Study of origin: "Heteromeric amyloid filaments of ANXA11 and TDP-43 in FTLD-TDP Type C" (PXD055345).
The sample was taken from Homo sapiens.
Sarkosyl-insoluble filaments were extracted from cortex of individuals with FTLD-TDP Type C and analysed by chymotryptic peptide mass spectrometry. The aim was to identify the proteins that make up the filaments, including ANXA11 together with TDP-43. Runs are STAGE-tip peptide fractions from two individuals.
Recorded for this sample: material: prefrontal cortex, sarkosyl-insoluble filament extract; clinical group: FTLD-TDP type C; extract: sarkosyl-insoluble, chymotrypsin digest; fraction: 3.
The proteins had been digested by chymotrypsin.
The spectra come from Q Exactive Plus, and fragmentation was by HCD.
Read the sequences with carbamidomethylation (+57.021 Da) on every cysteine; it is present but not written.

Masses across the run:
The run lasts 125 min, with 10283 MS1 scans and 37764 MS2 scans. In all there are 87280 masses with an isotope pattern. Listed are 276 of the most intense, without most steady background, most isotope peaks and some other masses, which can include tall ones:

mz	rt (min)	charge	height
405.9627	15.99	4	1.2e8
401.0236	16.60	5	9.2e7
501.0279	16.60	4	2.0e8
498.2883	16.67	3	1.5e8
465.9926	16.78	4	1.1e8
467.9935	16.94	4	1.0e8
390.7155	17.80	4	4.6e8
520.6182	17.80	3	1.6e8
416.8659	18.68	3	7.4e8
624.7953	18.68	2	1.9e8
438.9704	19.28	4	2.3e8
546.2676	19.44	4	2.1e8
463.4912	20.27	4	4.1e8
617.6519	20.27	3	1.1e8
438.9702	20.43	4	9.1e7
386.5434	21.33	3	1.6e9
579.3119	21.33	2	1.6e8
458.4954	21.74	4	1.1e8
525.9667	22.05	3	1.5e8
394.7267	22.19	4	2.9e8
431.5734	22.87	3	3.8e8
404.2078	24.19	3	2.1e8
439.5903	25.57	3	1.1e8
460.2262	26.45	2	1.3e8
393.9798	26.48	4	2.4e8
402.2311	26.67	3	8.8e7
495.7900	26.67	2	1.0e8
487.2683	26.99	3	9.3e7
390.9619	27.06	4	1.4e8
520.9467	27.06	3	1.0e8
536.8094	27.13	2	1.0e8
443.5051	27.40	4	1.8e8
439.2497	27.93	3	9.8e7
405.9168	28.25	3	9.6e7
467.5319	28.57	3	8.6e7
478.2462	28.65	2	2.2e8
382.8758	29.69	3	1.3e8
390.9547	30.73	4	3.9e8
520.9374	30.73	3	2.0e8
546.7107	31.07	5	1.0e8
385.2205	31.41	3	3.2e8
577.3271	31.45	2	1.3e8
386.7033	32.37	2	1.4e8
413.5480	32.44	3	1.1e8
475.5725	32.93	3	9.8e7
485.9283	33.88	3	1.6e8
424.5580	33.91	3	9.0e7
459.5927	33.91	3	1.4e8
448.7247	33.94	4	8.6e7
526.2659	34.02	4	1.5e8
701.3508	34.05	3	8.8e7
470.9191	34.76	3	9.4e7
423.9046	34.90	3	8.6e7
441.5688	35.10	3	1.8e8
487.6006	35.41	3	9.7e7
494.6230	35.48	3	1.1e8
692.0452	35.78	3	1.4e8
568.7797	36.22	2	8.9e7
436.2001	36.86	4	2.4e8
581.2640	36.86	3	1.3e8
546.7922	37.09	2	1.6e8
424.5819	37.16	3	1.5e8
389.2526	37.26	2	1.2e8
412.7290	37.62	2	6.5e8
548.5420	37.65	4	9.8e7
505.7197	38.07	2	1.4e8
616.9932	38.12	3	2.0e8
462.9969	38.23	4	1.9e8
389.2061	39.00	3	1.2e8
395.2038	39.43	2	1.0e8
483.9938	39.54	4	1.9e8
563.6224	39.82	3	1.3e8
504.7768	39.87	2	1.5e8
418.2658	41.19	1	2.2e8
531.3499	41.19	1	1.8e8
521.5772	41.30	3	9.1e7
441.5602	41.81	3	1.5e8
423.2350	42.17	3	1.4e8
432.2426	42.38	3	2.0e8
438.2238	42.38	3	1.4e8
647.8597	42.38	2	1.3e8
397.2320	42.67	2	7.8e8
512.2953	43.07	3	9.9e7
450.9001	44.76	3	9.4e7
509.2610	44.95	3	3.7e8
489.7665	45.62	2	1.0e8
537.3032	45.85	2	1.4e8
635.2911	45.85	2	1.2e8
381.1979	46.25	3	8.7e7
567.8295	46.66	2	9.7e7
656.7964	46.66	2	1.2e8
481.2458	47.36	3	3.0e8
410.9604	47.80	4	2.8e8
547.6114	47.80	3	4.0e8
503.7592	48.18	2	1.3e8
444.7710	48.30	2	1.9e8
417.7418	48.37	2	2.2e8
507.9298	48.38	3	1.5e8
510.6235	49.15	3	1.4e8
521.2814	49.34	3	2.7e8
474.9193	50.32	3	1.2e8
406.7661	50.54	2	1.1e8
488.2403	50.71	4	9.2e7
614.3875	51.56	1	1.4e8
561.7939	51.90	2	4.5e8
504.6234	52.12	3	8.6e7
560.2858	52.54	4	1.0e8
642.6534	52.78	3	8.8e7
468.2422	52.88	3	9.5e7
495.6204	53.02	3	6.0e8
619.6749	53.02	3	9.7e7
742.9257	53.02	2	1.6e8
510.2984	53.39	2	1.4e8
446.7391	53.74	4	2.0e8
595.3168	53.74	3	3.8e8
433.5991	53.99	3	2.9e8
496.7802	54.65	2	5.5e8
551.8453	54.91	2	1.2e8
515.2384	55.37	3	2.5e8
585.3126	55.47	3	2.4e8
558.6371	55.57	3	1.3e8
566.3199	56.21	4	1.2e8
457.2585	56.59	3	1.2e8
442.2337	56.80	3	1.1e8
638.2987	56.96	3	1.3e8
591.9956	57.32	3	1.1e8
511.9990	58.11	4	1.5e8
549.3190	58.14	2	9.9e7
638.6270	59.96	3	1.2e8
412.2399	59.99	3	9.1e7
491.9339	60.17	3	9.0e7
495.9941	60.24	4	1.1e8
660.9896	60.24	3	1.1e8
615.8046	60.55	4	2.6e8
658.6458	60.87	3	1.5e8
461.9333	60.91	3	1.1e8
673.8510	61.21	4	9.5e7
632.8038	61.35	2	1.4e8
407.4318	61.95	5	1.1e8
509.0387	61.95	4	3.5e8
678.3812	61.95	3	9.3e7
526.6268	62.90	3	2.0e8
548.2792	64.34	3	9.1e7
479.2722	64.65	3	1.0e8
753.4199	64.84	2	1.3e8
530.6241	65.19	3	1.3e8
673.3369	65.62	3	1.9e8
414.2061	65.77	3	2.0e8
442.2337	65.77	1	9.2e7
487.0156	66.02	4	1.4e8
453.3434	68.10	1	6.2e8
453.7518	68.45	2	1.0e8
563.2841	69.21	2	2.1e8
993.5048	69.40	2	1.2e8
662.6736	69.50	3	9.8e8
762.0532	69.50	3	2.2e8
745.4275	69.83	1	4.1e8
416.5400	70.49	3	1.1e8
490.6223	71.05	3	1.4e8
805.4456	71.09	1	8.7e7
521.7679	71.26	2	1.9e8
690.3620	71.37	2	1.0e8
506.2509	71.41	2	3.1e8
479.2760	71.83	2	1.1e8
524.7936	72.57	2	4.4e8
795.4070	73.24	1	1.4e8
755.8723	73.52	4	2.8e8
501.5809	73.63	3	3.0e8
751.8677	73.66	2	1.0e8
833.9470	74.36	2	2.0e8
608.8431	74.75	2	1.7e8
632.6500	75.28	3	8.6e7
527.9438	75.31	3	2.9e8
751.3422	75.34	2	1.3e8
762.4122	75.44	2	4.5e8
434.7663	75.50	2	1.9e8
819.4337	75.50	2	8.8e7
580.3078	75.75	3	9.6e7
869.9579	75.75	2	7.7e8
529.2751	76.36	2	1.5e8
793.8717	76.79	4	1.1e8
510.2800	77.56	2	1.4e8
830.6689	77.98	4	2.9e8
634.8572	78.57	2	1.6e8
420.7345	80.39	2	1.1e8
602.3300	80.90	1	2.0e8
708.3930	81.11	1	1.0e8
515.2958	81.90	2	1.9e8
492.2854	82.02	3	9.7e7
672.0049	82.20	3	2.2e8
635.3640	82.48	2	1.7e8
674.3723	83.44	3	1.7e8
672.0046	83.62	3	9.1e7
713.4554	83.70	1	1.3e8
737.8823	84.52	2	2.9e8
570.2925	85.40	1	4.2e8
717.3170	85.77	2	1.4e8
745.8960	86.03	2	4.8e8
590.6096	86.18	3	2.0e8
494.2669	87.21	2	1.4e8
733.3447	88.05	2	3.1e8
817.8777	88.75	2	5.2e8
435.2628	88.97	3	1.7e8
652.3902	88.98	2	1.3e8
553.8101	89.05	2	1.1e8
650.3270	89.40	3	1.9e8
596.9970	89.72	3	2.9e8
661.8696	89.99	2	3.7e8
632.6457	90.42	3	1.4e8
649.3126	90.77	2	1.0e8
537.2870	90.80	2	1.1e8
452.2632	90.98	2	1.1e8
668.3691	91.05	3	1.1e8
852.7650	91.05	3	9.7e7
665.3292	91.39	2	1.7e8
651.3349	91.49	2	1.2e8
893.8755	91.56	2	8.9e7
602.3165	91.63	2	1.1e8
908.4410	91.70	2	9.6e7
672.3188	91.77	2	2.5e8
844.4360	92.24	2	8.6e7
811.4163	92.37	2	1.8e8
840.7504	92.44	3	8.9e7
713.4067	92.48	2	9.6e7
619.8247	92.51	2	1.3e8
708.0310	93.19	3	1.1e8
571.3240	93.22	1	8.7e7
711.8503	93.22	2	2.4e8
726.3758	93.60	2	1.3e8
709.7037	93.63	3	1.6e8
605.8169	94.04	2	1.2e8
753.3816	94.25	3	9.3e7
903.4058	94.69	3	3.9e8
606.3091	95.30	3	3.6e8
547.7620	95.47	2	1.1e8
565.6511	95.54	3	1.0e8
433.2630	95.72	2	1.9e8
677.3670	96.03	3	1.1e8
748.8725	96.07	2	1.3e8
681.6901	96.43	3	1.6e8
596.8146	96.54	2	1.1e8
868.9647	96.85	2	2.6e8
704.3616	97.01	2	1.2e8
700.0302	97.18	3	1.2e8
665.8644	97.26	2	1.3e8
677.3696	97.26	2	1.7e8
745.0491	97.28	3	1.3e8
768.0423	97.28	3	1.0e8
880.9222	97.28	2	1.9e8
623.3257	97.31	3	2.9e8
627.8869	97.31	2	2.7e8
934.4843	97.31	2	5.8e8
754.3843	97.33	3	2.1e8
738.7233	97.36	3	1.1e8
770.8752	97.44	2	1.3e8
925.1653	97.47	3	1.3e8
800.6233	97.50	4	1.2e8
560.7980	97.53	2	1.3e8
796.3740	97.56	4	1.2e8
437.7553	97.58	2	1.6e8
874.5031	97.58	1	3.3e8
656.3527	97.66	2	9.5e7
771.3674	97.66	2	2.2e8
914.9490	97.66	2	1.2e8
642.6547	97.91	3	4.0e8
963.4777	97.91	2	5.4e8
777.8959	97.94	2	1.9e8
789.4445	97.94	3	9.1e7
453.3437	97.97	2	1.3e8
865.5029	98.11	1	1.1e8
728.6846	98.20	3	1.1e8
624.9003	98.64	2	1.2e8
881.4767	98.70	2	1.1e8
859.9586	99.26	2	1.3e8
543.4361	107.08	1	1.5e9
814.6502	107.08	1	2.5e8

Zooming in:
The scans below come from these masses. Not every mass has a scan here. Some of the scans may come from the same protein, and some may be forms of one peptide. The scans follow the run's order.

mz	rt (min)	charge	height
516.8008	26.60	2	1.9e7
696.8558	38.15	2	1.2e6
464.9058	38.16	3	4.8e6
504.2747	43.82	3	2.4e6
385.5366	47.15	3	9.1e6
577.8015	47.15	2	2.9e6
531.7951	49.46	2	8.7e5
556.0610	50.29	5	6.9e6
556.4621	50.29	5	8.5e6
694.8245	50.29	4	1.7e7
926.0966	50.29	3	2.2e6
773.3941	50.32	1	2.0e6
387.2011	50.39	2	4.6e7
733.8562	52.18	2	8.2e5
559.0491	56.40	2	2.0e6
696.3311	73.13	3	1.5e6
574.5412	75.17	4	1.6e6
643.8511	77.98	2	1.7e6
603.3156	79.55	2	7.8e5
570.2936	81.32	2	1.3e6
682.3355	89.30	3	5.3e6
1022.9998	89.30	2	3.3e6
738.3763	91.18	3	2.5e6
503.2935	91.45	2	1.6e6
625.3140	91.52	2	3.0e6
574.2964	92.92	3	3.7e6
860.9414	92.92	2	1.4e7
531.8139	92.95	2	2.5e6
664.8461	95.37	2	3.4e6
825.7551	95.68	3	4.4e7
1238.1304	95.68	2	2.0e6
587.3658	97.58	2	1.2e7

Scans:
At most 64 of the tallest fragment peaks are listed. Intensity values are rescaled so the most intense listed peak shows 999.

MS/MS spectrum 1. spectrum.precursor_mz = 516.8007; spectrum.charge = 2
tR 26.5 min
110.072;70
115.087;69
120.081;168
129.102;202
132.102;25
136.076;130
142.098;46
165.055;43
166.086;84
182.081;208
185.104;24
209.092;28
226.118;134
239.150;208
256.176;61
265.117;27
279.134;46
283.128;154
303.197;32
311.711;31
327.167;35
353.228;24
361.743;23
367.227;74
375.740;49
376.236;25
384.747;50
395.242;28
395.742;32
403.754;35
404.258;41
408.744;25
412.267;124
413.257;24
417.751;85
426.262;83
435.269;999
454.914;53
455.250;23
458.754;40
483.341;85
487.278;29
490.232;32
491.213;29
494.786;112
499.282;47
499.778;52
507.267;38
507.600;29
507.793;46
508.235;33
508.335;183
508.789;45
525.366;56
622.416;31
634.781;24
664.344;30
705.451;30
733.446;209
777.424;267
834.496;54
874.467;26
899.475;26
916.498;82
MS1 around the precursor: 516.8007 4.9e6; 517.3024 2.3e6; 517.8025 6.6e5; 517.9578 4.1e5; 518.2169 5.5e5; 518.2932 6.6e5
Rank 1: VRLRPQTY
Conf.: 99%
Peak identities: {"y1": 182.081, "y2": 283.128, "y4": 508.235, "y5": 664.344, "y6": 777.424, "b2": 256.176, "b4": 525.366, "b5": 622.416, "b5++": 311.711, "b6++": 375.740, "b7++": 426.262, "y2-H2O": 265.117, "y4-H2O": 490.232, "y4-NH3": 491.213, "y7-NH3": 916.498, "y7-NH3++": 458.754, "b2-NH3": 239.150, "b4-NH3": 508.335, "b5-NH3++": 303.197, "b6-NH3": 733.446, "b6-NH3++": 367.227, "b7-NH3": 834.496, "b7-NH3++": 417.751, "prec-H2O++": 507.793, "PQ internal": 226.118, "PQT internal": 327.167, "imm Y": 136.076}

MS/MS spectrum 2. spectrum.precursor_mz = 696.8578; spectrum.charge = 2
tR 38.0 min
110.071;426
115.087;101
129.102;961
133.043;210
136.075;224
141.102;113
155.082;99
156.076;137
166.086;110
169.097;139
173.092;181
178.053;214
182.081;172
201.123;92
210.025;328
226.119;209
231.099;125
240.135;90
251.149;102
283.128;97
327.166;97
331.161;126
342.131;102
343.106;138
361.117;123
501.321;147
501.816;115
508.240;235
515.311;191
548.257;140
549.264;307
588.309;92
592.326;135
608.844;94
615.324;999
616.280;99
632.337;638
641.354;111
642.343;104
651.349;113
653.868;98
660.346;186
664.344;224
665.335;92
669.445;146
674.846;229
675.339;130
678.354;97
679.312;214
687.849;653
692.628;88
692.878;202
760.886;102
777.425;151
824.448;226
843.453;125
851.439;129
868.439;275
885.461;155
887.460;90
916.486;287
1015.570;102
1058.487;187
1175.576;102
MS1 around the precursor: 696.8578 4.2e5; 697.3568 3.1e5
Compared with scan 1, the neutral mass is about 360.11 Da heavier. Shared peaks include scan 1's y1, y2, y4, y5 and y6. Moved by the same mass: scan 1's b2 to 616.280 (b5 here).
Rank 1: EACVRLRPQTY
Conf.: 99%
Peak identities: {"y1": 182.081, "y2": 283.128, "y4": 508.240, "y5": 664.344, "y6": 777.425, "y10++": 632.337, "b3": 361.117, "b5": 616.280, "y8-NH3": 1015.570, "y9-NH3++": 588.309, "b3-H2O": 343.106, "b7-NH3": 868.439, "a2": 173.092, "prec-H2O++": 687.849, "PQT internal": 327.166, "imm C(cam)": 133.043, "imm Y": 136.075}

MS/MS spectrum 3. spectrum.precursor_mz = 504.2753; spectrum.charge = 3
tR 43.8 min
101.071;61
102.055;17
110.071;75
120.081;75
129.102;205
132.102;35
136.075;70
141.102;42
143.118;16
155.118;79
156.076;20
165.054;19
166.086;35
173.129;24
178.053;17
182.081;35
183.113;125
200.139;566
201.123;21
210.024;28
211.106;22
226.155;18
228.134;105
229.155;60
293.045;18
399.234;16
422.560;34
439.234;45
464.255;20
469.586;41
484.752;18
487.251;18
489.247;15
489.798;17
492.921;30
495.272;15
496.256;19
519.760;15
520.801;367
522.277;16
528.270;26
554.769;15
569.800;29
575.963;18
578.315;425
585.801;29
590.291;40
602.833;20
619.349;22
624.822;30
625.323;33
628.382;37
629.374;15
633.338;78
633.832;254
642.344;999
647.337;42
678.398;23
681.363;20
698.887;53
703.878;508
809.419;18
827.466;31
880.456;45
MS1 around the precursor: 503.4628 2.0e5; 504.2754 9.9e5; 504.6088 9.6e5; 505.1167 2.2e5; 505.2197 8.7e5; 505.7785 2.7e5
Rank 1: NLQDGRAQGVRSPL
Conf.: 98%
Peak identities: {"y1": 132.102, "y2": 229.155, "y6": 628.382, "y8": 827.466, "y10++": 520.801, "y11++": 578.315, "y12++": 642.344, "y13++": 698.887, "b2": 228.134, "y11-NH3++": 569.800, "y12-H2O++": 633.338, "y12-NH3++": 633.832, "b2-NH3": 211.106, "a2": 200.139, "imm Q": 101.071}

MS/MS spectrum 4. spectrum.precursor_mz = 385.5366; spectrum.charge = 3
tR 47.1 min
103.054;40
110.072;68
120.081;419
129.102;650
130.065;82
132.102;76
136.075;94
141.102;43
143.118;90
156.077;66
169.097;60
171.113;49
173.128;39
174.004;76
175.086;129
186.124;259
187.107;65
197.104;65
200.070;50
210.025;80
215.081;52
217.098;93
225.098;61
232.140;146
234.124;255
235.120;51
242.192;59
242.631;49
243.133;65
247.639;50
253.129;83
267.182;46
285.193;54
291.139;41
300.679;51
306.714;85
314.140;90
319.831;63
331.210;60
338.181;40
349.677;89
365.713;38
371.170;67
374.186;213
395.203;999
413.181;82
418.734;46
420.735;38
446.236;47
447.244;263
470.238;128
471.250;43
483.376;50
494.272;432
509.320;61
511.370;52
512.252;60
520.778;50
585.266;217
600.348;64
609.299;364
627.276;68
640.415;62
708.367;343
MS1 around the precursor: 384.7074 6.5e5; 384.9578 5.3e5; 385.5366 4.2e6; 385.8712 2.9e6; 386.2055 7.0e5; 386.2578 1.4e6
Rank 1: NFGKVDVGRY
Conf.: 99%
Peak identities: {"y2": 338.181, "y3": 395.203, "y4": 494.272, "y4++": 247.639, "y5": 609.299, "y6": 708.367, "y7++": 418.734, "y8++": 447.244, "y9++": 520.778, "a2": 234.124, "GK internal": 186.124, "GKV internal": 285.193, "imm F": 120.081, "imm Y": 136.075}

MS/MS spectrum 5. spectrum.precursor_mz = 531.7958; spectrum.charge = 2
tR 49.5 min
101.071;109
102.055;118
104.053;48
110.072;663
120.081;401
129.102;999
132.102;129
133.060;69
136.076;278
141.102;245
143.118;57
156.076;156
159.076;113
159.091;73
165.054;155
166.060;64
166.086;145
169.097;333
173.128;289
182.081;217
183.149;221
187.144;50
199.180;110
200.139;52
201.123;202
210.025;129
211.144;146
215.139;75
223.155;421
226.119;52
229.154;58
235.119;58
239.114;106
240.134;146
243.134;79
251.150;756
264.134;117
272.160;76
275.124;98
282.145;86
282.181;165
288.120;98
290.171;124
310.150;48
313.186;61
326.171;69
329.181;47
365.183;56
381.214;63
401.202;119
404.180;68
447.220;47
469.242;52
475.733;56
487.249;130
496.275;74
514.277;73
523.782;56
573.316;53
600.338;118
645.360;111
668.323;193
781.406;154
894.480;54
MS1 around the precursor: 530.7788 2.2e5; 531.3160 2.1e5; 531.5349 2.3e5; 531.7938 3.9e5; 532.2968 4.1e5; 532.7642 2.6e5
Rank 1: APIISAEKAY
Conf.: 99%
Peak identities: {"y1": 182.081, "y3": 381.214, "y6": 668.323, "y7": 781.406, "y9++": 496.275, "b2": 169.097, "b3": 282.181, "y5-H2O++": 282.145, "a2": 141.102, "imm E": 102.055, "imm Y": 136.076}

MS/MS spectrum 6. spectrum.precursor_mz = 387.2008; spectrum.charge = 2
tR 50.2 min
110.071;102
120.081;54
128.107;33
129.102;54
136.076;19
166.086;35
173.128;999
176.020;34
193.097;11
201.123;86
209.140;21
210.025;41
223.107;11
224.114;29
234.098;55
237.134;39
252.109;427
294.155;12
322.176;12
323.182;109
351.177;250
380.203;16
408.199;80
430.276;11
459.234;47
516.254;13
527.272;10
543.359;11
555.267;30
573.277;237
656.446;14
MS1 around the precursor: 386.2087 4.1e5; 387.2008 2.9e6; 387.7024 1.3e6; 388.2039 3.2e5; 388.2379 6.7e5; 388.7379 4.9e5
Rank 1: SLGGHVGF
Conf.: 99%
Peak identities: {"y1": 166.086, "y2": 223.107, "y3": 322.176, "y4": 459.234, "y5": 516.254, "y6": 573.277, "b2": 201.123, "a2": 173.128, "HV-CO internal": 209.140, "HV internal": 237.134, "GGH internal": 252.109, "GHV internal": 294.155, "GGHV internal": 351.177, "imm H": 110.071, "imm F": 120.081}

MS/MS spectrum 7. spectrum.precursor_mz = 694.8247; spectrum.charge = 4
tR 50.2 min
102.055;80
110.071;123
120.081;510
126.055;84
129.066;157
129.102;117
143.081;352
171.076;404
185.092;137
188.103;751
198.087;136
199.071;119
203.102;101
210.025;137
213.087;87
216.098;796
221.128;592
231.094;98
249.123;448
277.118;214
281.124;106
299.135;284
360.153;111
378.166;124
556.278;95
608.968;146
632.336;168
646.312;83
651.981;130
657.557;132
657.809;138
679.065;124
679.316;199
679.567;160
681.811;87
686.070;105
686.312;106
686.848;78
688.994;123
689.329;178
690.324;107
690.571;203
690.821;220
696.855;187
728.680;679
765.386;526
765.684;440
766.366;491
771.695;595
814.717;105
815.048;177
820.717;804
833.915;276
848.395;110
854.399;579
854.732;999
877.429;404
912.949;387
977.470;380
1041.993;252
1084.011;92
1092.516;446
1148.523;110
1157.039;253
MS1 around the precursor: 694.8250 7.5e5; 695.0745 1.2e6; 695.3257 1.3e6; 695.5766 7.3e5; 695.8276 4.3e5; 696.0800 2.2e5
Rank 1: NTTFETEEASHHEACVRLRPQTY
Conf.: 99%
Peak identities: {"y10++": 632.336, "y11++": 696.855, "y12++": 765.386, "y13++": 833.915, "y13+++": 556.278, "y14++": 877.429, "y15++": 912.949, "y15+++": 608.968, "y16++": 977.470, "y16+++": 651.981, "y17++": 1041.993, "y18++": 1092.516, "y18+++": 728.680, "y19++": 1157.039, "y19+++": 771.695, "y20+++": 820.717, "y21+++": 854.399, "b2": 216.098, "y18-NH3++": 1084.011, "y19-NH3++": 1148.523, "b2-H2O": 198.087, "b2-NH3": 199.071, "b3-H2O": 299.135, "a2": 188.103, "prec-H2O++++": 690.324, "prec-NH3++++": 690.571, "TT-H2O internal": 185.092, "TT internal": 203.102, "TF-CO internal": 221.128, "TF internal": 249.123, "FE internal": 277.118, "TFE-H2O internal": 360.153, "TFE internal": 378.166, "imm E": 102.055, "imm H": 110.071, "imm F": 120.081, "prec-NH3++++ 13C": 690.821, "y21+++ 13C": 854.732}

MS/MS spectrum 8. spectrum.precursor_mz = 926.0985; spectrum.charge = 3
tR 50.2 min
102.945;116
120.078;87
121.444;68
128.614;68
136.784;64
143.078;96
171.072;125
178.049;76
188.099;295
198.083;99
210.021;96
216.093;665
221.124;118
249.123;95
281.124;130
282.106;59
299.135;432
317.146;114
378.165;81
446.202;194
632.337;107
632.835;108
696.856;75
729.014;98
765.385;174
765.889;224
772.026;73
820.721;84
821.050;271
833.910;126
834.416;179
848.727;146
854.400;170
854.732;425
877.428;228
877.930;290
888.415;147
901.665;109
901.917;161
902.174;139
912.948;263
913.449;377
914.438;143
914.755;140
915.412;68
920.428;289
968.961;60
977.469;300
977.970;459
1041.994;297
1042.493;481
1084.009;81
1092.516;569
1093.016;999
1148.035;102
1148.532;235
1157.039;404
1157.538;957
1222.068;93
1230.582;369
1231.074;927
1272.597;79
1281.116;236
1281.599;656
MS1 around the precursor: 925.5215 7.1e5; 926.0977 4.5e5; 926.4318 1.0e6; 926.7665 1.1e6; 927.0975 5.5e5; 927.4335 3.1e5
Same neutral mass as scan 7, in a different charge state and at about the same time. The peaks in common include scan 7's y14++, y15++, y16++, y17++, y18++, y19++, y20+++ and y21+++.
Rank 1: NTTFETEEASHHEACVRLRPQTY
Conf.: 99%
Peak identities: {"y10++": 632.337, "y11++": 696.856, "y12++": 765.385, "y13++": 833.910, "y14++": 877.428, "y15++": 912.948, "y16++": 977.469, "y17++": 1041.994, "y18++": 1092.516, "y19++": 1157.039, "y20++": 1230.582, "y20+++": 820.721, "y21+++": 854.400, "b3": 317.146, "y16-NH3++": 968.961, "y18-NH3++": 1084.009, "y19-H2O++": 1148.035, "y19-NH3++": 1148.532, "y20-NH3++": 1222.068, "y21-NH3++": 1272.597, "b3-H2O": 299.135, "b4-H2O": 446.202, "prec-NH3+++": 920.428, "TFE internal": 378.165, "y10++ 13C": 632.835, "y12++ 13C": 765.889, "y13++ 13C": 834.416, "y21+++ 13C": 854.732, "y14++ 13C": 877.930, "y15++ 13C": 913.449, "y16++ 13C": 977.970, "y17++ 13C": 1042.493, "y18++ 13C": 1093.016, "y19++ 13C": 1157.538, "y20++ 13C": 1231.074}

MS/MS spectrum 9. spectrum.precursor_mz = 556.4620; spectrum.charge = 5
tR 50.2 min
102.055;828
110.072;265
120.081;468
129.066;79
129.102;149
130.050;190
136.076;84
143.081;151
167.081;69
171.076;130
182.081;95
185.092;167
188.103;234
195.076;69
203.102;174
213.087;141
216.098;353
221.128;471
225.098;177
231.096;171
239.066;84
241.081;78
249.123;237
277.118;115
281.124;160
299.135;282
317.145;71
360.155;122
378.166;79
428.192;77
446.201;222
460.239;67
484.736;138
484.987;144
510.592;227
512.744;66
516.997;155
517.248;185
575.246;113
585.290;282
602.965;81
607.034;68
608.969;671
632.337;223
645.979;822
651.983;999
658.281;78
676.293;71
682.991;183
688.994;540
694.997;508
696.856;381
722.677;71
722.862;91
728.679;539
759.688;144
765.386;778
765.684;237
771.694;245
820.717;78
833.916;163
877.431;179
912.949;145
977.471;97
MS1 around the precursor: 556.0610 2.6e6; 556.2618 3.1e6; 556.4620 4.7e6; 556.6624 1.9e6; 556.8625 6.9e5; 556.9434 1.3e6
Rank 1: NTTFETEEASHHEACVRLRPQTY via the M+2 peak
Conf.: 99%
Peak identities: {"y1": 182.081, "y10++": 632.337, "y11++": 696.856, "y12++": 765.386, "y12+++": 510.592, "y13++": 833.916, "y14++": 877.431, "y14+++": 585.290, "y15++": 912.949, "y15+++": 608.969, "y16++": 977.471, "y16+++": 651.983, "y17+++": 694.997, "y18+++": 728.679, "y19+++": 771.694, "y20+++": 820.717, "b2": 216.098, "b3": 317.145, "b3-H2O": 299.135, "b4-H2O": 446.201, "b5-H2O": 575.246, "b6-H2O": 676.293, "a2": 188.103, "TT-H2O internal": 185.092, "TT internal": 203.102, "ET-H2O internal": 213.087, "TF-CO internal": 221.128, "SH internal": 225.098, "ET internal": 231.096, "TF internal": 249.123, "FE internal": 277.118, "TFE-H2O internal": 360.155, "TFE internal": 378.166, "imm E": 102.055, "imm H": 110.072, "imm F": 120.081, "imm Y": 136.076}

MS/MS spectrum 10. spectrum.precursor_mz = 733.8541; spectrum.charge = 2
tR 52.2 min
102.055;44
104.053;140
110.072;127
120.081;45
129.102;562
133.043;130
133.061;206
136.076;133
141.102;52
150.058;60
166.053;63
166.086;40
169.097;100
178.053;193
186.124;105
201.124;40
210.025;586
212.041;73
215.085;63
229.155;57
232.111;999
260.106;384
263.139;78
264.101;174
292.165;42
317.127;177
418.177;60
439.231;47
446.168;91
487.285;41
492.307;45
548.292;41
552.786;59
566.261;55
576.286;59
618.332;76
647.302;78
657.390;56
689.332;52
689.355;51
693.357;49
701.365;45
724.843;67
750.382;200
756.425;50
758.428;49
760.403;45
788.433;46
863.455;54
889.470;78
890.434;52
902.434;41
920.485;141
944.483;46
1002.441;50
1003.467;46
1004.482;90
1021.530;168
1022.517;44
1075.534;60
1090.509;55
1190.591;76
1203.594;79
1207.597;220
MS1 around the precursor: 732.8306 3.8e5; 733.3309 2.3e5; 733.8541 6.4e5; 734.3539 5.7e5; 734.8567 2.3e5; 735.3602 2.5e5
Rank 1: CVGETGIGKSTLMN
Conf.: 99%
Peak identities: {"y1": 133.061, "y2": 264.101, "y6": 693.357, "y7": 750.382, "y8": 863.455, "y9": 920.485, "y10": 1021.530, "y12": 1207.597, "b2": 260.106, "b3": 317.127, "b4": 446.168, "b9": 902.434, "b11": 1090.509, "b12": 1203.594, "a1": 133.043, "a2": 232.111, "a4": 418.177, "prec-H2O++": 724.843, "GK internal": 186.124, "imm E": 102.055, "imm M": 104.053}

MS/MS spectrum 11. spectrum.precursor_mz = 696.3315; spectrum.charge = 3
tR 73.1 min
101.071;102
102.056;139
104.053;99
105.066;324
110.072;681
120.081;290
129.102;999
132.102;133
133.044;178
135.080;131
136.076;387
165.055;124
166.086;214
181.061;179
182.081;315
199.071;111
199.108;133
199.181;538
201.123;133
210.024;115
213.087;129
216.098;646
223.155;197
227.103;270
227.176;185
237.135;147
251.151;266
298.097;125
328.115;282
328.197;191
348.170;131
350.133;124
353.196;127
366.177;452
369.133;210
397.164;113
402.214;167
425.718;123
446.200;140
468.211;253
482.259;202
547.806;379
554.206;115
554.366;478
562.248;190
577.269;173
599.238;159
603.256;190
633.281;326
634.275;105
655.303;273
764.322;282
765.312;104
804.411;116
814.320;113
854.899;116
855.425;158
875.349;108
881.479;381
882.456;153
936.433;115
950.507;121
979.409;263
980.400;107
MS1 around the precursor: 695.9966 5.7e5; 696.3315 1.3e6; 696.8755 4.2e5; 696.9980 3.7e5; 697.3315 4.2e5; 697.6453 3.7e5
Rank 1: LIKAQPDDPESQMACHVF via the M+1 peak
Conf.: 99%
Peak identities: {"y1": 166.086, "y3": 402.214, "y4": 562.248, "y5": 633.281, "y6": 764.322, "y8": 979.409, "y10++": 603.256, "b2": 227.176, "b5": 554.366, "b8": 881.479, "y7-NH3": 875.349, "a2": 199.181, "PDD internal": 328.115, "KAQ internal": 328.197, "ACH internal": 369.133, "CHV internal": 397.164, "PDDPE internal": 554.206, "imm Q": 101.071, "imm E": 102.056, "imm M": 104.053, "imm H": 110.072, "imm F": 120.081, "imm C(cam)": 133.044}

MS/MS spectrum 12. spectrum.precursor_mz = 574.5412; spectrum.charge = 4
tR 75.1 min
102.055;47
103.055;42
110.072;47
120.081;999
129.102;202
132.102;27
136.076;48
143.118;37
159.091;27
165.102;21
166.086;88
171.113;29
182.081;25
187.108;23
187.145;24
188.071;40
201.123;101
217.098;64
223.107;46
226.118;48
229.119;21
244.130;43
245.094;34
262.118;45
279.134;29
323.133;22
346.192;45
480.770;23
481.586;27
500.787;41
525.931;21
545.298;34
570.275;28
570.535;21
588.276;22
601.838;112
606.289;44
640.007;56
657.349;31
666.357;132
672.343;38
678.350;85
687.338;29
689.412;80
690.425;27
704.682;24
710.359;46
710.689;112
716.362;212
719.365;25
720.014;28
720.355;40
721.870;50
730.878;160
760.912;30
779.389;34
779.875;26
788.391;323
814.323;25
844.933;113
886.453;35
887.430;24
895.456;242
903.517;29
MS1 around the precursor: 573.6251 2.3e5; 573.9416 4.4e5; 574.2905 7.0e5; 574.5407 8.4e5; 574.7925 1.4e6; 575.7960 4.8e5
Rank 1: FNDKTIDEELERDKRVTW via the M+1 peak
Conf.: 99%
Peak identities: {"y5": 689.412, "y7++": 480.770, "y8++": 545.298, "y9++": 601.838, "y10++": 666.357, "y11++": 730.878, "y12++": 788.391, "y12+++": 525.931, "y13++": 844.933, "y14++": 895.456, "y15+++": 640.007, "y16+++": 678.350, "y17+++": 716.362, "b2": 262.118, "b5": 606.289, "b6": 719.365, "y10-H2O++": 657.349, "y11-H2O++": 721.870, "y12-H2O++": 779.389, "y12-NH3++": 779.875, "y14-H2O++": 886.453, "b2-NH3": 245.094, "b5-H2O": 588.276, "VT internal": 201.123, "ID internal": 229.119, "DK internal": 244.130, "imm E": 102.055, "imm F": 120.081, "imm W": 159.091}

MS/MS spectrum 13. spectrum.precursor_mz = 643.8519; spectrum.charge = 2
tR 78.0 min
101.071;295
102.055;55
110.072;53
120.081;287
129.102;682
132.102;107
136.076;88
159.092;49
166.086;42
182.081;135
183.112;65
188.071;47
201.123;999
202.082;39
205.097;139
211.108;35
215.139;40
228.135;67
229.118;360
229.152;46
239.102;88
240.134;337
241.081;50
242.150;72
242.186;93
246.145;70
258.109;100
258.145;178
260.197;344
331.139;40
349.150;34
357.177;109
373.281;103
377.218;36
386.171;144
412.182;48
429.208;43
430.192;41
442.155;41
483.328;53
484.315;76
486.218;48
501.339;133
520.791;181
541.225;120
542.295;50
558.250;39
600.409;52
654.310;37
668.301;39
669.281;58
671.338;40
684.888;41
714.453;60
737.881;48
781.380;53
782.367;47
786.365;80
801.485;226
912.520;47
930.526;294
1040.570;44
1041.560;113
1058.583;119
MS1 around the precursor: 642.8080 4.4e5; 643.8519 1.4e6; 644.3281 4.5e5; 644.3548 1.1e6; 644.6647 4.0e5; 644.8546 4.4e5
Rank 1: DLQESNVQLKL
Conf.: 99%
Peak identities: {"y1": 132.102, "y2": 260.197, "y3": 373.281, "y4": 501.339, "y5": 600.409, "y6": 714.453, "y7": 801.485, "y8": 930.526, "y9": 1058.583, "b2": 229.118, "b3": 357.177, "b4": 486.218, "b7": 786.365, "y2-H2O": 242.186, "y4-H2O": 483.328, "y4-NH3": 484.315, "y8-H2O": 912.520, "y9-H2O": 1040.570, "y9-NH3": 1041.560, "y9-H2O++": 520.791, "b2-H2O": 211.108, "b6-H2O": 669.281, "a2": 201.123, "SN internal": 202.082, "VQ internal": 228.135, "LQ internal": 242.150, "QE internal": 258.109, "SNVQ internal": 429.208, "ESNV internal": 430.192, "imm Q": 101.071, "imm E": 102.055}

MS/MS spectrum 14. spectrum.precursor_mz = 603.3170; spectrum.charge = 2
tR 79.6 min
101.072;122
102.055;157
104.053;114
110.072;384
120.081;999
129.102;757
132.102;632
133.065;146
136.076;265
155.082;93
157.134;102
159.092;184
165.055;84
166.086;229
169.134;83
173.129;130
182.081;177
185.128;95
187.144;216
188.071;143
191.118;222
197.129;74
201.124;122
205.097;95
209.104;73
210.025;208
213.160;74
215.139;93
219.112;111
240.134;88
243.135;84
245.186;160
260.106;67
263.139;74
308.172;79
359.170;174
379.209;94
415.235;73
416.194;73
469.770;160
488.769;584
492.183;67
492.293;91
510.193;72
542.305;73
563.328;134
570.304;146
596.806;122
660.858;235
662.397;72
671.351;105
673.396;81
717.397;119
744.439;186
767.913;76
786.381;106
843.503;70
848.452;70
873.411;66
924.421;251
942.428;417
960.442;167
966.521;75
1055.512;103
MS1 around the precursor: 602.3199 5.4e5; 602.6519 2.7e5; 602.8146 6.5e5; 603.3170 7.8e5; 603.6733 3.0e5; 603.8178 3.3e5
Rank 1: FATIHTDSSLL via the M+1 peak
Conf.: 99%
Peak identities: {"y1": 132.102, "y2": 245.186, "b2": 219.112, "b5": 570.304, "b6": 671.351, "b7": 786.381, "b8": 873.411, "b9": 960.442, "b4-H2O": 415.235, "b9-H2O": 942.428, "b10-H2O": 1055.512, "a2": 191.118, "a5": 542.305, "imm H": 110.072, "imm F": 120.081}

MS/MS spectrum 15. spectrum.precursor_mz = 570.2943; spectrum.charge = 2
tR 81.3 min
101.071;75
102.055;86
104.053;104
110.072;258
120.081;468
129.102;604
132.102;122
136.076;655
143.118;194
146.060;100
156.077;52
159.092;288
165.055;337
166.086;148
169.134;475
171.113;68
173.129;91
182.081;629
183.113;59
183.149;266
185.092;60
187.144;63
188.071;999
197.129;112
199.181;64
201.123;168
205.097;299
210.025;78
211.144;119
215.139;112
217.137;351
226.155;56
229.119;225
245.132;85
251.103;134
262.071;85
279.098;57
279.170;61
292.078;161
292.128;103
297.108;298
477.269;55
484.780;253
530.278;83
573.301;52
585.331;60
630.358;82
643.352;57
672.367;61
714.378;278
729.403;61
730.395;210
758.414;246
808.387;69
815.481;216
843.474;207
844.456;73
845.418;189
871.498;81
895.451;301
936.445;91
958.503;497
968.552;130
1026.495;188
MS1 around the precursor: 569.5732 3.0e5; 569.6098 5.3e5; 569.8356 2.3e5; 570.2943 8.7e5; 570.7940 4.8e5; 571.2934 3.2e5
Rank 1: LMERLSLDY
Conf.: 99%
Peak identities: {"y1": 182.081, "y2": 297.108, "y7": 895.451, "y8": 1026.495, "b2": 245.132, "b4": 530.278, "b6": 730.395, "b7": 843.474, "b8": 958.503, "y2-H2O": 279.098, "a2": 217.137, "a7": 815.481, "imm E": 102.055, "imm M": 104.053, "imm Y": 136.076}
Likely co-fragmented peptide: GLPIQVRDAGL, 2+, precursor 569.83. Ions: y1 132.102, b2 171.113, y6 630.358, y7 758.414, y8 871.498, y9 968.552

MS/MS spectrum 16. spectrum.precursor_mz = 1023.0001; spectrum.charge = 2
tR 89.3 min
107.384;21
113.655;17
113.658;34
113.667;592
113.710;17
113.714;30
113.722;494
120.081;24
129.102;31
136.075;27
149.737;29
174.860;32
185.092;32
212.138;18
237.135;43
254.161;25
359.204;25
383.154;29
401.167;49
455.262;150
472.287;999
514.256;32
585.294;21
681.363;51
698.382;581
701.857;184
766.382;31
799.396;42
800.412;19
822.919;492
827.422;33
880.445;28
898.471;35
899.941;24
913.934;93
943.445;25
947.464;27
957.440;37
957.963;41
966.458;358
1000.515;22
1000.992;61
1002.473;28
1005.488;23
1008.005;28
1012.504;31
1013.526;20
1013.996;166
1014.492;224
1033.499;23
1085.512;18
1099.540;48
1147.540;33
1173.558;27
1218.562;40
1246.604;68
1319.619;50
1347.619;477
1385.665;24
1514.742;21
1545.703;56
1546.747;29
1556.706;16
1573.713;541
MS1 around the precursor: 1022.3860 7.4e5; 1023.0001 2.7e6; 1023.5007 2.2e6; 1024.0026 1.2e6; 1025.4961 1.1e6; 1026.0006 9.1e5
Rank 1: (ac)-AATDLERFSNAEPEPRSL
Conf.: 99%
Peak identities: {"y4": 472.287, "y6": 698.382, "y7": 827.422, "y8": 898.471, "y9": 1012.504, "y10": 1099.540, "y11": 1246.604, "y12++": 701.857, "y13++": 766.382, "y14++": 822.919, "y15++": 880.445, "b2": 185.092, "b4": 401.167, "b5": 514.256, "b7": 799.396, "b9": 1033.499, "b10": 1147.540, "b11": 1218.562, "b12": 1347.619, "b14": 1573.713, "b16++": 913.934, "y4-NH3": 455.262, "y6-NH3": 681.363, "y12-NH3": 1385.665, "y13-NH3": 1514.742, "y17-NH3++": 957.963, "b4-H2O": 383.154, "b14-NH3": 1556.706, "a12": 1319.619, "prec-H2O++": 1013.996, "prec-NH3++": 1014.492, "PR internal": 254.161, "imm F": 120.081}

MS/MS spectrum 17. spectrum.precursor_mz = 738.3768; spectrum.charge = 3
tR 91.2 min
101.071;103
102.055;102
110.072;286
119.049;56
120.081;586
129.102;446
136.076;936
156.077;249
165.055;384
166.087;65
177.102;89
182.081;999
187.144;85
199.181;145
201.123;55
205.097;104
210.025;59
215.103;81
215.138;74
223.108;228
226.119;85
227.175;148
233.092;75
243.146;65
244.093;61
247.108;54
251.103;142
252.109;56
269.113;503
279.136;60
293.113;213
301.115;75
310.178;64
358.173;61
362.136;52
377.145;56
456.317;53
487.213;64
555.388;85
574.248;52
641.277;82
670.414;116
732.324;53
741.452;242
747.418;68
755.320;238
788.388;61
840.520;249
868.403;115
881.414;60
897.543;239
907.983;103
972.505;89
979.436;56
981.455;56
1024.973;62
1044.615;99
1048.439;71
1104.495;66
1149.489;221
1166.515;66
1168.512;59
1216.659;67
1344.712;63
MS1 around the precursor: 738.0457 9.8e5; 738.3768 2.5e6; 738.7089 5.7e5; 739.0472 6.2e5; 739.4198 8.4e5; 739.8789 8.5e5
Rank 1: KLTIVDAVGFGDQINKDESY via the M+1 peak
Conf.: 99%
Peak identities: {"y1": 182.081, "y2": 269.113, "y5": 641.277, "y6": 755.320, "y7": 868.403, "y10": 1168.512, "b4": 456.317, "b5": 555.388, "b6": 670.414, "b7": 741.452, "b8": 840.520, "b9": 897.543, "b10": 1044.615, "b12": 1216.659, "b13": 1344.712, "b17++": 907.983, "b18++": 972.505, "y2-H2O": 251.103, "y8-NH3": 979.436, "GF-CO internal": 177.102, "LT-CO internal": 187.144, "GF internal": 205.097, "VD internal": 215.103, "LT internal": 215.138, "NK internal": 243.146, "DQ internal": 244.093, "GDQ internal": 301.115, "NKD internal": 358.173, "GFGD internal": 377.145, "NKDE internal": 487.213, "imm Q": 101.071, "imm E": 102.055, "imm F": 120.081, "imm Y": 136.076}

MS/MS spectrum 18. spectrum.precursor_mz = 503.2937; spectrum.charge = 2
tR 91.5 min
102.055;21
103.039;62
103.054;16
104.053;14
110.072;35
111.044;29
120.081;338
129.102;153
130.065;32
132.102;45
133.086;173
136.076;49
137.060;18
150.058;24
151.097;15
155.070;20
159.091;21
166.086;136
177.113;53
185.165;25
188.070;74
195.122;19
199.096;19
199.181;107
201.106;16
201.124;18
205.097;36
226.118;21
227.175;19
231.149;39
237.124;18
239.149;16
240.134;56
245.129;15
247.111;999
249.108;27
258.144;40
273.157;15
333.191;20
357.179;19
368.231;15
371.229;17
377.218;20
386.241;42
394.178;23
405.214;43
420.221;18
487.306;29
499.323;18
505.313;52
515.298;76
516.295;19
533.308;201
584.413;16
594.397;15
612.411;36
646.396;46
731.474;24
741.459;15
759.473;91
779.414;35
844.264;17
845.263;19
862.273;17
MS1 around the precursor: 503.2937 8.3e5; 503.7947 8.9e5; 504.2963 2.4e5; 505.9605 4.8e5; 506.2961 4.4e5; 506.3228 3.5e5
Rank 1: LIKGSLFPM
Conf.: 90%
Not ruled out: KAVSFLLPM 5%
The fragments do not clearly separate these candidates.
Peak identities (top candidate): {"y1": 150.058, "y2": 247.111, "y3": 394.178, "y7": 779.414, "b2": 227.175, "b5": 499.323, "b6": 612.411, "b7": 759.473, "b6-H2O": 594.397, "b7-H2O": 741.459, "a2": 199.181, "a6": 584.413, "SL internal": 201.124, "GSL-H2O internal": 240.134, "FP internal": 245.129, "GSL internal": 258.144, "KGS internal": 273.157, "IKGS internal": 386.241, "GSLF internal": 405.214, "imm M": 104.053, "imm F": 120.081}

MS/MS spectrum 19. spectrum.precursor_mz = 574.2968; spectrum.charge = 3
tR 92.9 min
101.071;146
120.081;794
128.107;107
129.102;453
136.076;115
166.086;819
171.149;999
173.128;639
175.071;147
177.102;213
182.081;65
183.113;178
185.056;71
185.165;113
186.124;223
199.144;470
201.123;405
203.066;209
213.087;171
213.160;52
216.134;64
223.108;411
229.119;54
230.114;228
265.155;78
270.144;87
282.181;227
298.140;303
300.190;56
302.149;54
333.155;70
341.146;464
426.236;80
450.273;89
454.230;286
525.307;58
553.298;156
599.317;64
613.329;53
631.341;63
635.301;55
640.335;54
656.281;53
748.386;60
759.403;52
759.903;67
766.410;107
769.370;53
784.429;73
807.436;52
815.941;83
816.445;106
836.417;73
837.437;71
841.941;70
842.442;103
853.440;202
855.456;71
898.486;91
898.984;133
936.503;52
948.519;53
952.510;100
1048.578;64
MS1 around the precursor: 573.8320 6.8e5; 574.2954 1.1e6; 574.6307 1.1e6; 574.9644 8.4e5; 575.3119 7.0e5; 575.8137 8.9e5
Rank 1: DSLPDQLVSKSVTQGF
Conf.: 90%
Peak identities: {"y1": 166.086, "y2": 223.108, "y7": 766.410, "y8": 853.440, "y9": 952.510, "b2": 203.066, "b7": 769.370, "y3-H2O": 333.155, "y8-NH3": 836.417, "b2-H2O": 185.056, "b3-H2O": 298.140, "a2": 175.071, "LVS-H2O internal": 282.181, "LVS internal": 300.190, "PDQ internal": 341.146, "LPDQ internal": 454.230, "PDQLV internal": 553.298, "imm Q": 101.071, "imm F": 120.081}

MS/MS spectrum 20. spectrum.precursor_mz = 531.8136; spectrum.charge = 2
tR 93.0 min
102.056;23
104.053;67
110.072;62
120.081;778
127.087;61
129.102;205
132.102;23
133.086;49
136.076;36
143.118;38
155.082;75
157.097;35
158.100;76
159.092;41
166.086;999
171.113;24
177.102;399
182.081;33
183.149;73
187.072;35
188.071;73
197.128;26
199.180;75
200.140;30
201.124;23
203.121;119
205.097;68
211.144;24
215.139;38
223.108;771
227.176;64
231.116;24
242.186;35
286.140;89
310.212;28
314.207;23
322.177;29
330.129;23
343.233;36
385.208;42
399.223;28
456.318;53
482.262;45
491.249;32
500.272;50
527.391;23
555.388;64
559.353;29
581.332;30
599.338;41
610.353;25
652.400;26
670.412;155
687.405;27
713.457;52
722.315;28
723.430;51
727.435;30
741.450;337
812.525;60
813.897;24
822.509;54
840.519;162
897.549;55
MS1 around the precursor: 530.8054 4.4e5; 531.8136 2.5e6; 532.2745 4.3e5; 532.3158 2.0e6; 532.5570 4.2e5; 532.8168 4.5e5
Rank 1: KLTIVDAVGF
Conf.: 99%
Peak identities: {"y1": 166.086, "y2": 223.108, "y3": 322.177, "b2": 242.186, "b3": 343.233, "b4": 456.318, "b5": 555.388, "b6": 670.412, "b7": 741.450, "b8": 840.519, "b9": 897.549, "y2-H2O": 205.097, "b6-H2O": 652.400, "b8-H2O": 822.509, "a5": 527.391, "a7": 713.457, "a8": 812.525, "VG-CO internal": 129.102, "AV-CO internal": 143.118, "VG internal": 157.097, "AV internal": 171.113, "DA internal": 187.072, "LT-H2O internal": 197.128, "LT internal": 215.139, "VDA internal": 286.140, "TIV internal": 314.207, "VDAV internal": 385.208, "IVDA internal": 399.223, "imm F": 120.081}

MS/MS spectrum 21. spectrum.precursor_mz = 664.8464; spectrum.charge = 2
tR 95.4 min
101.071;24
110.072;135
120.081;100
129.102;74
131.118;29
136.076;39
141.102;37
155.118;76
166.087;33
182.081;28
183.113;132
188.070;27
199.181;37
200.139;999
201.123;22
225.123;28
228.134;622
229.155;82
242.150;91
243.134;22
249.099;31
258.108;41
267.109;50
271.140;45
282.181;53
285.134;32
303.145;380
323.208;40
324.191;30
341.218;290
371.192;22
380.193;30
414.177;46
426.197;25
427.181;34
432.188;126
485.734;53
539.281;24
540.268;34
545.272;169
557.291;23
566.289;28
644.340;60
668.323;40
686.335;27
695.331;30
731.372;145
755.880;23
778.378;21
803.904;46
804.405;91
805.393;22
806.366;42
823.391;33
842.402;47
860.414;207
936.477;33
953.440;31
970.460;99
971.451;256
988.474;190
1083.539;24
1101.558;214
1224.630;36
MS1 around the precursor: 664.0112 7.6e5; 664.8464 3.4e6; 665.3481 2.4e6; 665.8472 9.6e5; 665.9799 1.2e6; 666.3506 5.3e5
Rank 1: NLIQESVLEHF
Conf.: 99%
Peak identities: {"y1": 166.087, "y2": 303.145, "y3": 432.188, "y4": 545.272, "y5": 644.340, "y6": 731.372, "y7": 860.414, "y8": 988.474, "y9": 1101.558, "b2": 228.134, "b3": 341.218, "y2-H2O": 285.134, "y3-H2O": 414.177, "y7-H2O": 842.402, "y8-H2O": 970.460, "y8-NH3": 971.451, "y8-H2O++": 485.734, "y9-H2O": 1083.539, "b3-H2O": 323.208, "b3-NH3": 324.191, "b6-NH3": 668.323, "a2": 200.139, "LE-H2O internal": 225.123, "IQ internal": 242.150, "LE internal": 243.134, "EH-H2O internal": 249.099, "QE internal": 258.108, "EH internal": 267.109, "IQE internal": 371.192, "LEH internal": 380.193, "imm Q": 101.071, "imm H": 110.072, "imm F": 120.081}

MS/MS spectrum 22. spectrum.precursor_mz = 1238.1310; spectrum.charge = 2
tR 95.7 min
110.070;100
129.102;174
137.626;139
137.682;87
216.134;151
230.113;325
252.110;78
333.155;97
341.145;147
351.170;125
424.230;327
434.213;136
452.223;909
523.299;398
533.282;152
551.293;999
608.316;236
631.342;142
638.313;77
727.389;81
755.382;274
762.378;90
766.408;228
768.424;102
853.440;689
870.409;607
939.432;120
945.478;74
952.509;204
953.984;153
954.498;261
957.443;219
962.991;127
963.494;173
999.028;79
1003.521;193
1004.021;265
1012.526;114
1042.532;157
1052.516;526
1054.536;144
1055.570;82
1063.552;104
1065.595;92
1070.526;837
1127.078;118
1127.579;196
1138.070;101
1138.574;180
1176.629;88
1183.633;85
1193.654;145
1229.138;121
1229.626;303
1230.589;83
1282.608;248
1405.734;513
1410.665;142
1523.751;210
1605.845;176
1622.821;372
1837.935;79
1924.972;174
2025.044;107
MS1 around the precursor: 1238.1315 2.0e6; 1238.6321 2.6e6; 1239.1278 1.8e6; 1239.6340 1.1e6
Compared with scan 19, this peptide measures about 754.38 Da heavier. The peaks in common include scan 19's y7, y8 and y9. Shifted by that mass: that scan's b2 to 957.443 (b10 here), b7 to 1523.751 (b15 here).
Rank 1: SLGGHVGFDSLPDQLVSKSVTQGF
Conf.: 99%
Peak identities: {"y3": 351.170, "y6": 638.313, "y7": 766.408, "y8": 853.440, "y9": 952.509, "y10": 1065.595, "y11": 1193.654, "y13": 1405.734, "y15": 1605.845, "y22++": 1138.070, "b5": 452.223, "b6": 551.293, "b7": 608.316, "b8": 755.382, "b9": 870.409, "b10": 957.443, "b11": 1070.526, "b13": 1282.608, "b14": 1410.665, "b15": 1523.751, "b15++": 762.378, "b16": 1622.821, "b18": 1837.935, "b19": 1924.972, "b19++": 962.991, "b20++": 1012.526, "b22++": 1127.078, "y3-H2O": 333.155, "y11-NH3": 1176.629, "b5-H2O": 434.213, "b6-H2O": 533.282, "b10-H2O": 939.432, "b11-H2O": 1052.516, "b19-H2O++": 953.984, "b20-H2O++": 1003.521, "b20-NH3++": 1004.021, "b21-NH3++": 1054.536, "a5": 424.230, "a6": 523.299, "a8": 727.389, "a11": 1042.532, "prec-NH3++": 1229.626, "SK internal": 216.134, "TQ internal": 230.113, "GGH internal": 252.110, "PDQ internal": 341.145, "imm H": 110.070, "b19++ 13C": 963.494, "b22++ 13C": 1127.579, "y22++ 13C": 1138.574}

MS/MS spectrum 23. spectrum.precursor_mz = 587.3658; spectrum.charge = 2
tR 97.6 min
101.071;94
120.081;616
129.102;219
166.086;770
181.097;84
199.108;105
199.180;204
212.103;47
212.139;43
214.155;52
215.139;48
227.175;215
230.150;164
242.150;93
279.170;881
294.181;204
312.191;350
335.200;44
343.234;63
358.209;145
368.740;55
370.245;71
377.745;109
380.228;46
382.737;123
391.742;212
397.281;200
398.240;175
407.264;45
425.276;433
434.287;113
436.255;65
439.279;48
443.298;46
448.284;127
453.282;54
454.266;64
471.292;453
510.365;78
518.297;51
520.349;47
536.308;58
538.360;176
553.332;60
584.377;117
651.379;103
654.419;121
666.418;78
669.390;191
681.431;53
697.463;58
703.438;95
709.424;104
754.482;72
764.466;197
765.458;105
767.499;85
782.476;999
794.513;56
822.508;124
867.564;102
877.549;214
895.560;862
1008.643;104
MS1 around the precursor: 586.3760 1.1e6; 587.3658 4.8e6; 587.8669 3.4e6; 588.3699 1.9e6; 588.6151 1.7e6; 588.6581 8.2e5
Rank 1: TKQLPTLILF
Conf.: 99%
Peak identities: {"y1": 166.086, "y2": 279.170, "y6": 703.438, "b2": 230.150, "b3": 358.209, "b4": 471.292, "b6": 669.390, "b6++": 335.200, "b7": 782.476, "b7++": 391.742, "b8": 895.560, "b8++": 448.284, "b9": 1008.643, "b2-H2O": 212.139, "b4-H2O": 453.282, "b4-NH3": 454.266, "b6-H2O": 651.379, "b7-H2O": 764.466, "b7-H2O++": 382.737, "b8-H2O": 877.549, "b8-H2O++": 439.279, "a4": 443.298, "a7": 754.482, "a8": 867.564, "PT-H2O internal": 181.097, "PT internal": 199.108, "LI-CO internal": 199.180, "QL-CO internal": 214.155, "TL internal": 215.139, "LI internal": 227.175, "QL internal": 242.150, "LPT-H2O internal": 294.181, "LPT internal": 312.191, "KQL internal": 370.245, "LPTL internal": 425.276, "PTLIL internal": 538.360, "imm Q": 101.071, "imm F": 120.081}

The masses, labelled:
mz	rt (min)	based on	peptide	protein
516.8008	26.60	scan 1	VRLRPQTY	SEPTIN8
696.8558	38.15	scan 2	EACVRLRPQTY	SEPTIN8
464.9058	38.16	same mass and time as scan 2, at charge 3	EACVRLRPQTY	SEPTIN8
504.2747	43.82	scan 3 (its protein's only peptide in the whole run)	NLQDGRAQGVRSPL	TBC1D4 (rests on one peptide)
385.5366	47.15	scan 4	NFGKVDVGRY	TMX2
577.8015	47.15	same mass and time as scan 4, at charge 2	NFGKVDVGRY	TMX2
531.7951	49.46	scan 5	APIISAEKAY	TUBA8
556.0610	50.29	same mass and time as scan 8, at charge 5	NTTFETEEASHHEACVRLRPQTY	SEPTIN8
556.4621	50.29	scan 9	NTTFETEEASHHEACVRLRPQTY via the M+2 peak	SEPTIN8
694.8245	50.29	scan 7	NTTFETEEASHHEACVRLRPQTY	SEPTIN8
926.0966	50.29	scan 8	NTTFETEEASHHEACVRLRPQTY	SEPTIN8
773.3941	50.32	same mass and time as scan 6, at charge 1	SLGGHVGF	SEPTIN8
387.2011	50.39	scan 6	SLGGHVGF	SEPTIN8
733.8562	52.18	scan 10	CVGETGIGKSTLMN	SEPTIN8
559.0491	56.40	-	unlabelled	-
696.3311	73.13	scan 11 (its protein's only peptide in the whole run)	LIKAQPDDPESQMACHVF via the M+1 peak	TBC1D4 (rests on one peptide)
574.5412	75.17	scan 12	FNDKTIDEELERDKRVTW via the M+1 peak	TMX2
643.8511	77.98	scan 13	DLQESNVQLKL	SEPTIN8
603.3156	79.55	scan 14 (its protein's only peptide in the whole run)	FATIHTDSSLL via the M+1 peak	GDA (rests on one peptide)
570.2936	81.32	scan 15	LMERLSLDY	TUBA8
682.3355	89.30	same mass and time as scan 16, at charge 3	(ac)-AATDLERFSNAEPEPRSL	SEPTIN8
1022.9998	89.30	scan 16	(ac)-AATDLERFSNAEPEPRSL	SEPTIN8
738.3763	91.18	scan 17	KLTIVDAVGFGDQINKDESY via the M+1 peak	SEPTIN8
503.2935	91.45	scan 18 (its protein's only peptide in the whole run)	LIKGSLFPM	TK2 (rests on one peptide)
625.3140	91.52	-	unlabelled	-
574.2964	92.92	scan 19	DSLPDQLVSKSVTQGF	SEPTIN8
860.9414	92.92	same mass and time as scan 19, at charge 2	DSLPDQLVSKSVTQGF	SEPTIN8
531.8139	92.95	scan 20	KLTIVDAVGF	SEPTIN8
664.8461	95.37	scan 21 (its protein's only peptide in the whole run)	NLIQESVLEHF	MMAA (rests on one peptide)
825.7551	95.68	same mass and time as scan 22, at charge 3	SLGGHVGFDSLPDQLVSKSVTQGF	SEPTIN8
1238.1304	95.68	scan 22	SLGGHVGFDSLPDQLVSKSVTQGF	SEPTIN8
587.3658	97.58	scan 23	TKQLPTLILF	TMX2

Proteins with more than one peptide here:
- Scans 1, 2, 6, 7, 8, 9, 10, 13, 16, 17, 19, 20 and 22: 11 peptides of Septin-8 (SEPTIN8, Q92599). These scans cover residues 2-43, 49-62 and 66-117 of its 483 residues.
- Scans 3 and 11: 2 peptides of TBC1 domain family member 4 (TBC1D4, O60343). These scans cover residues 142-159 and 655-668 of its 1298 residues.
- Scans 4, 12 and 23: 3 peptides of Thioredoxin-related transmembrane protein 2 (TMX2, Q9Y320). These scans cover residues 141-158, 190-199 and 214-223 of its 296 residues.
- Scans 5 and 15: 2 peptides of Tubulin alpha-8 chain (TUBA8, Q9NY65). These scans cover residues 153-161 and 273-282 of its 449 residues.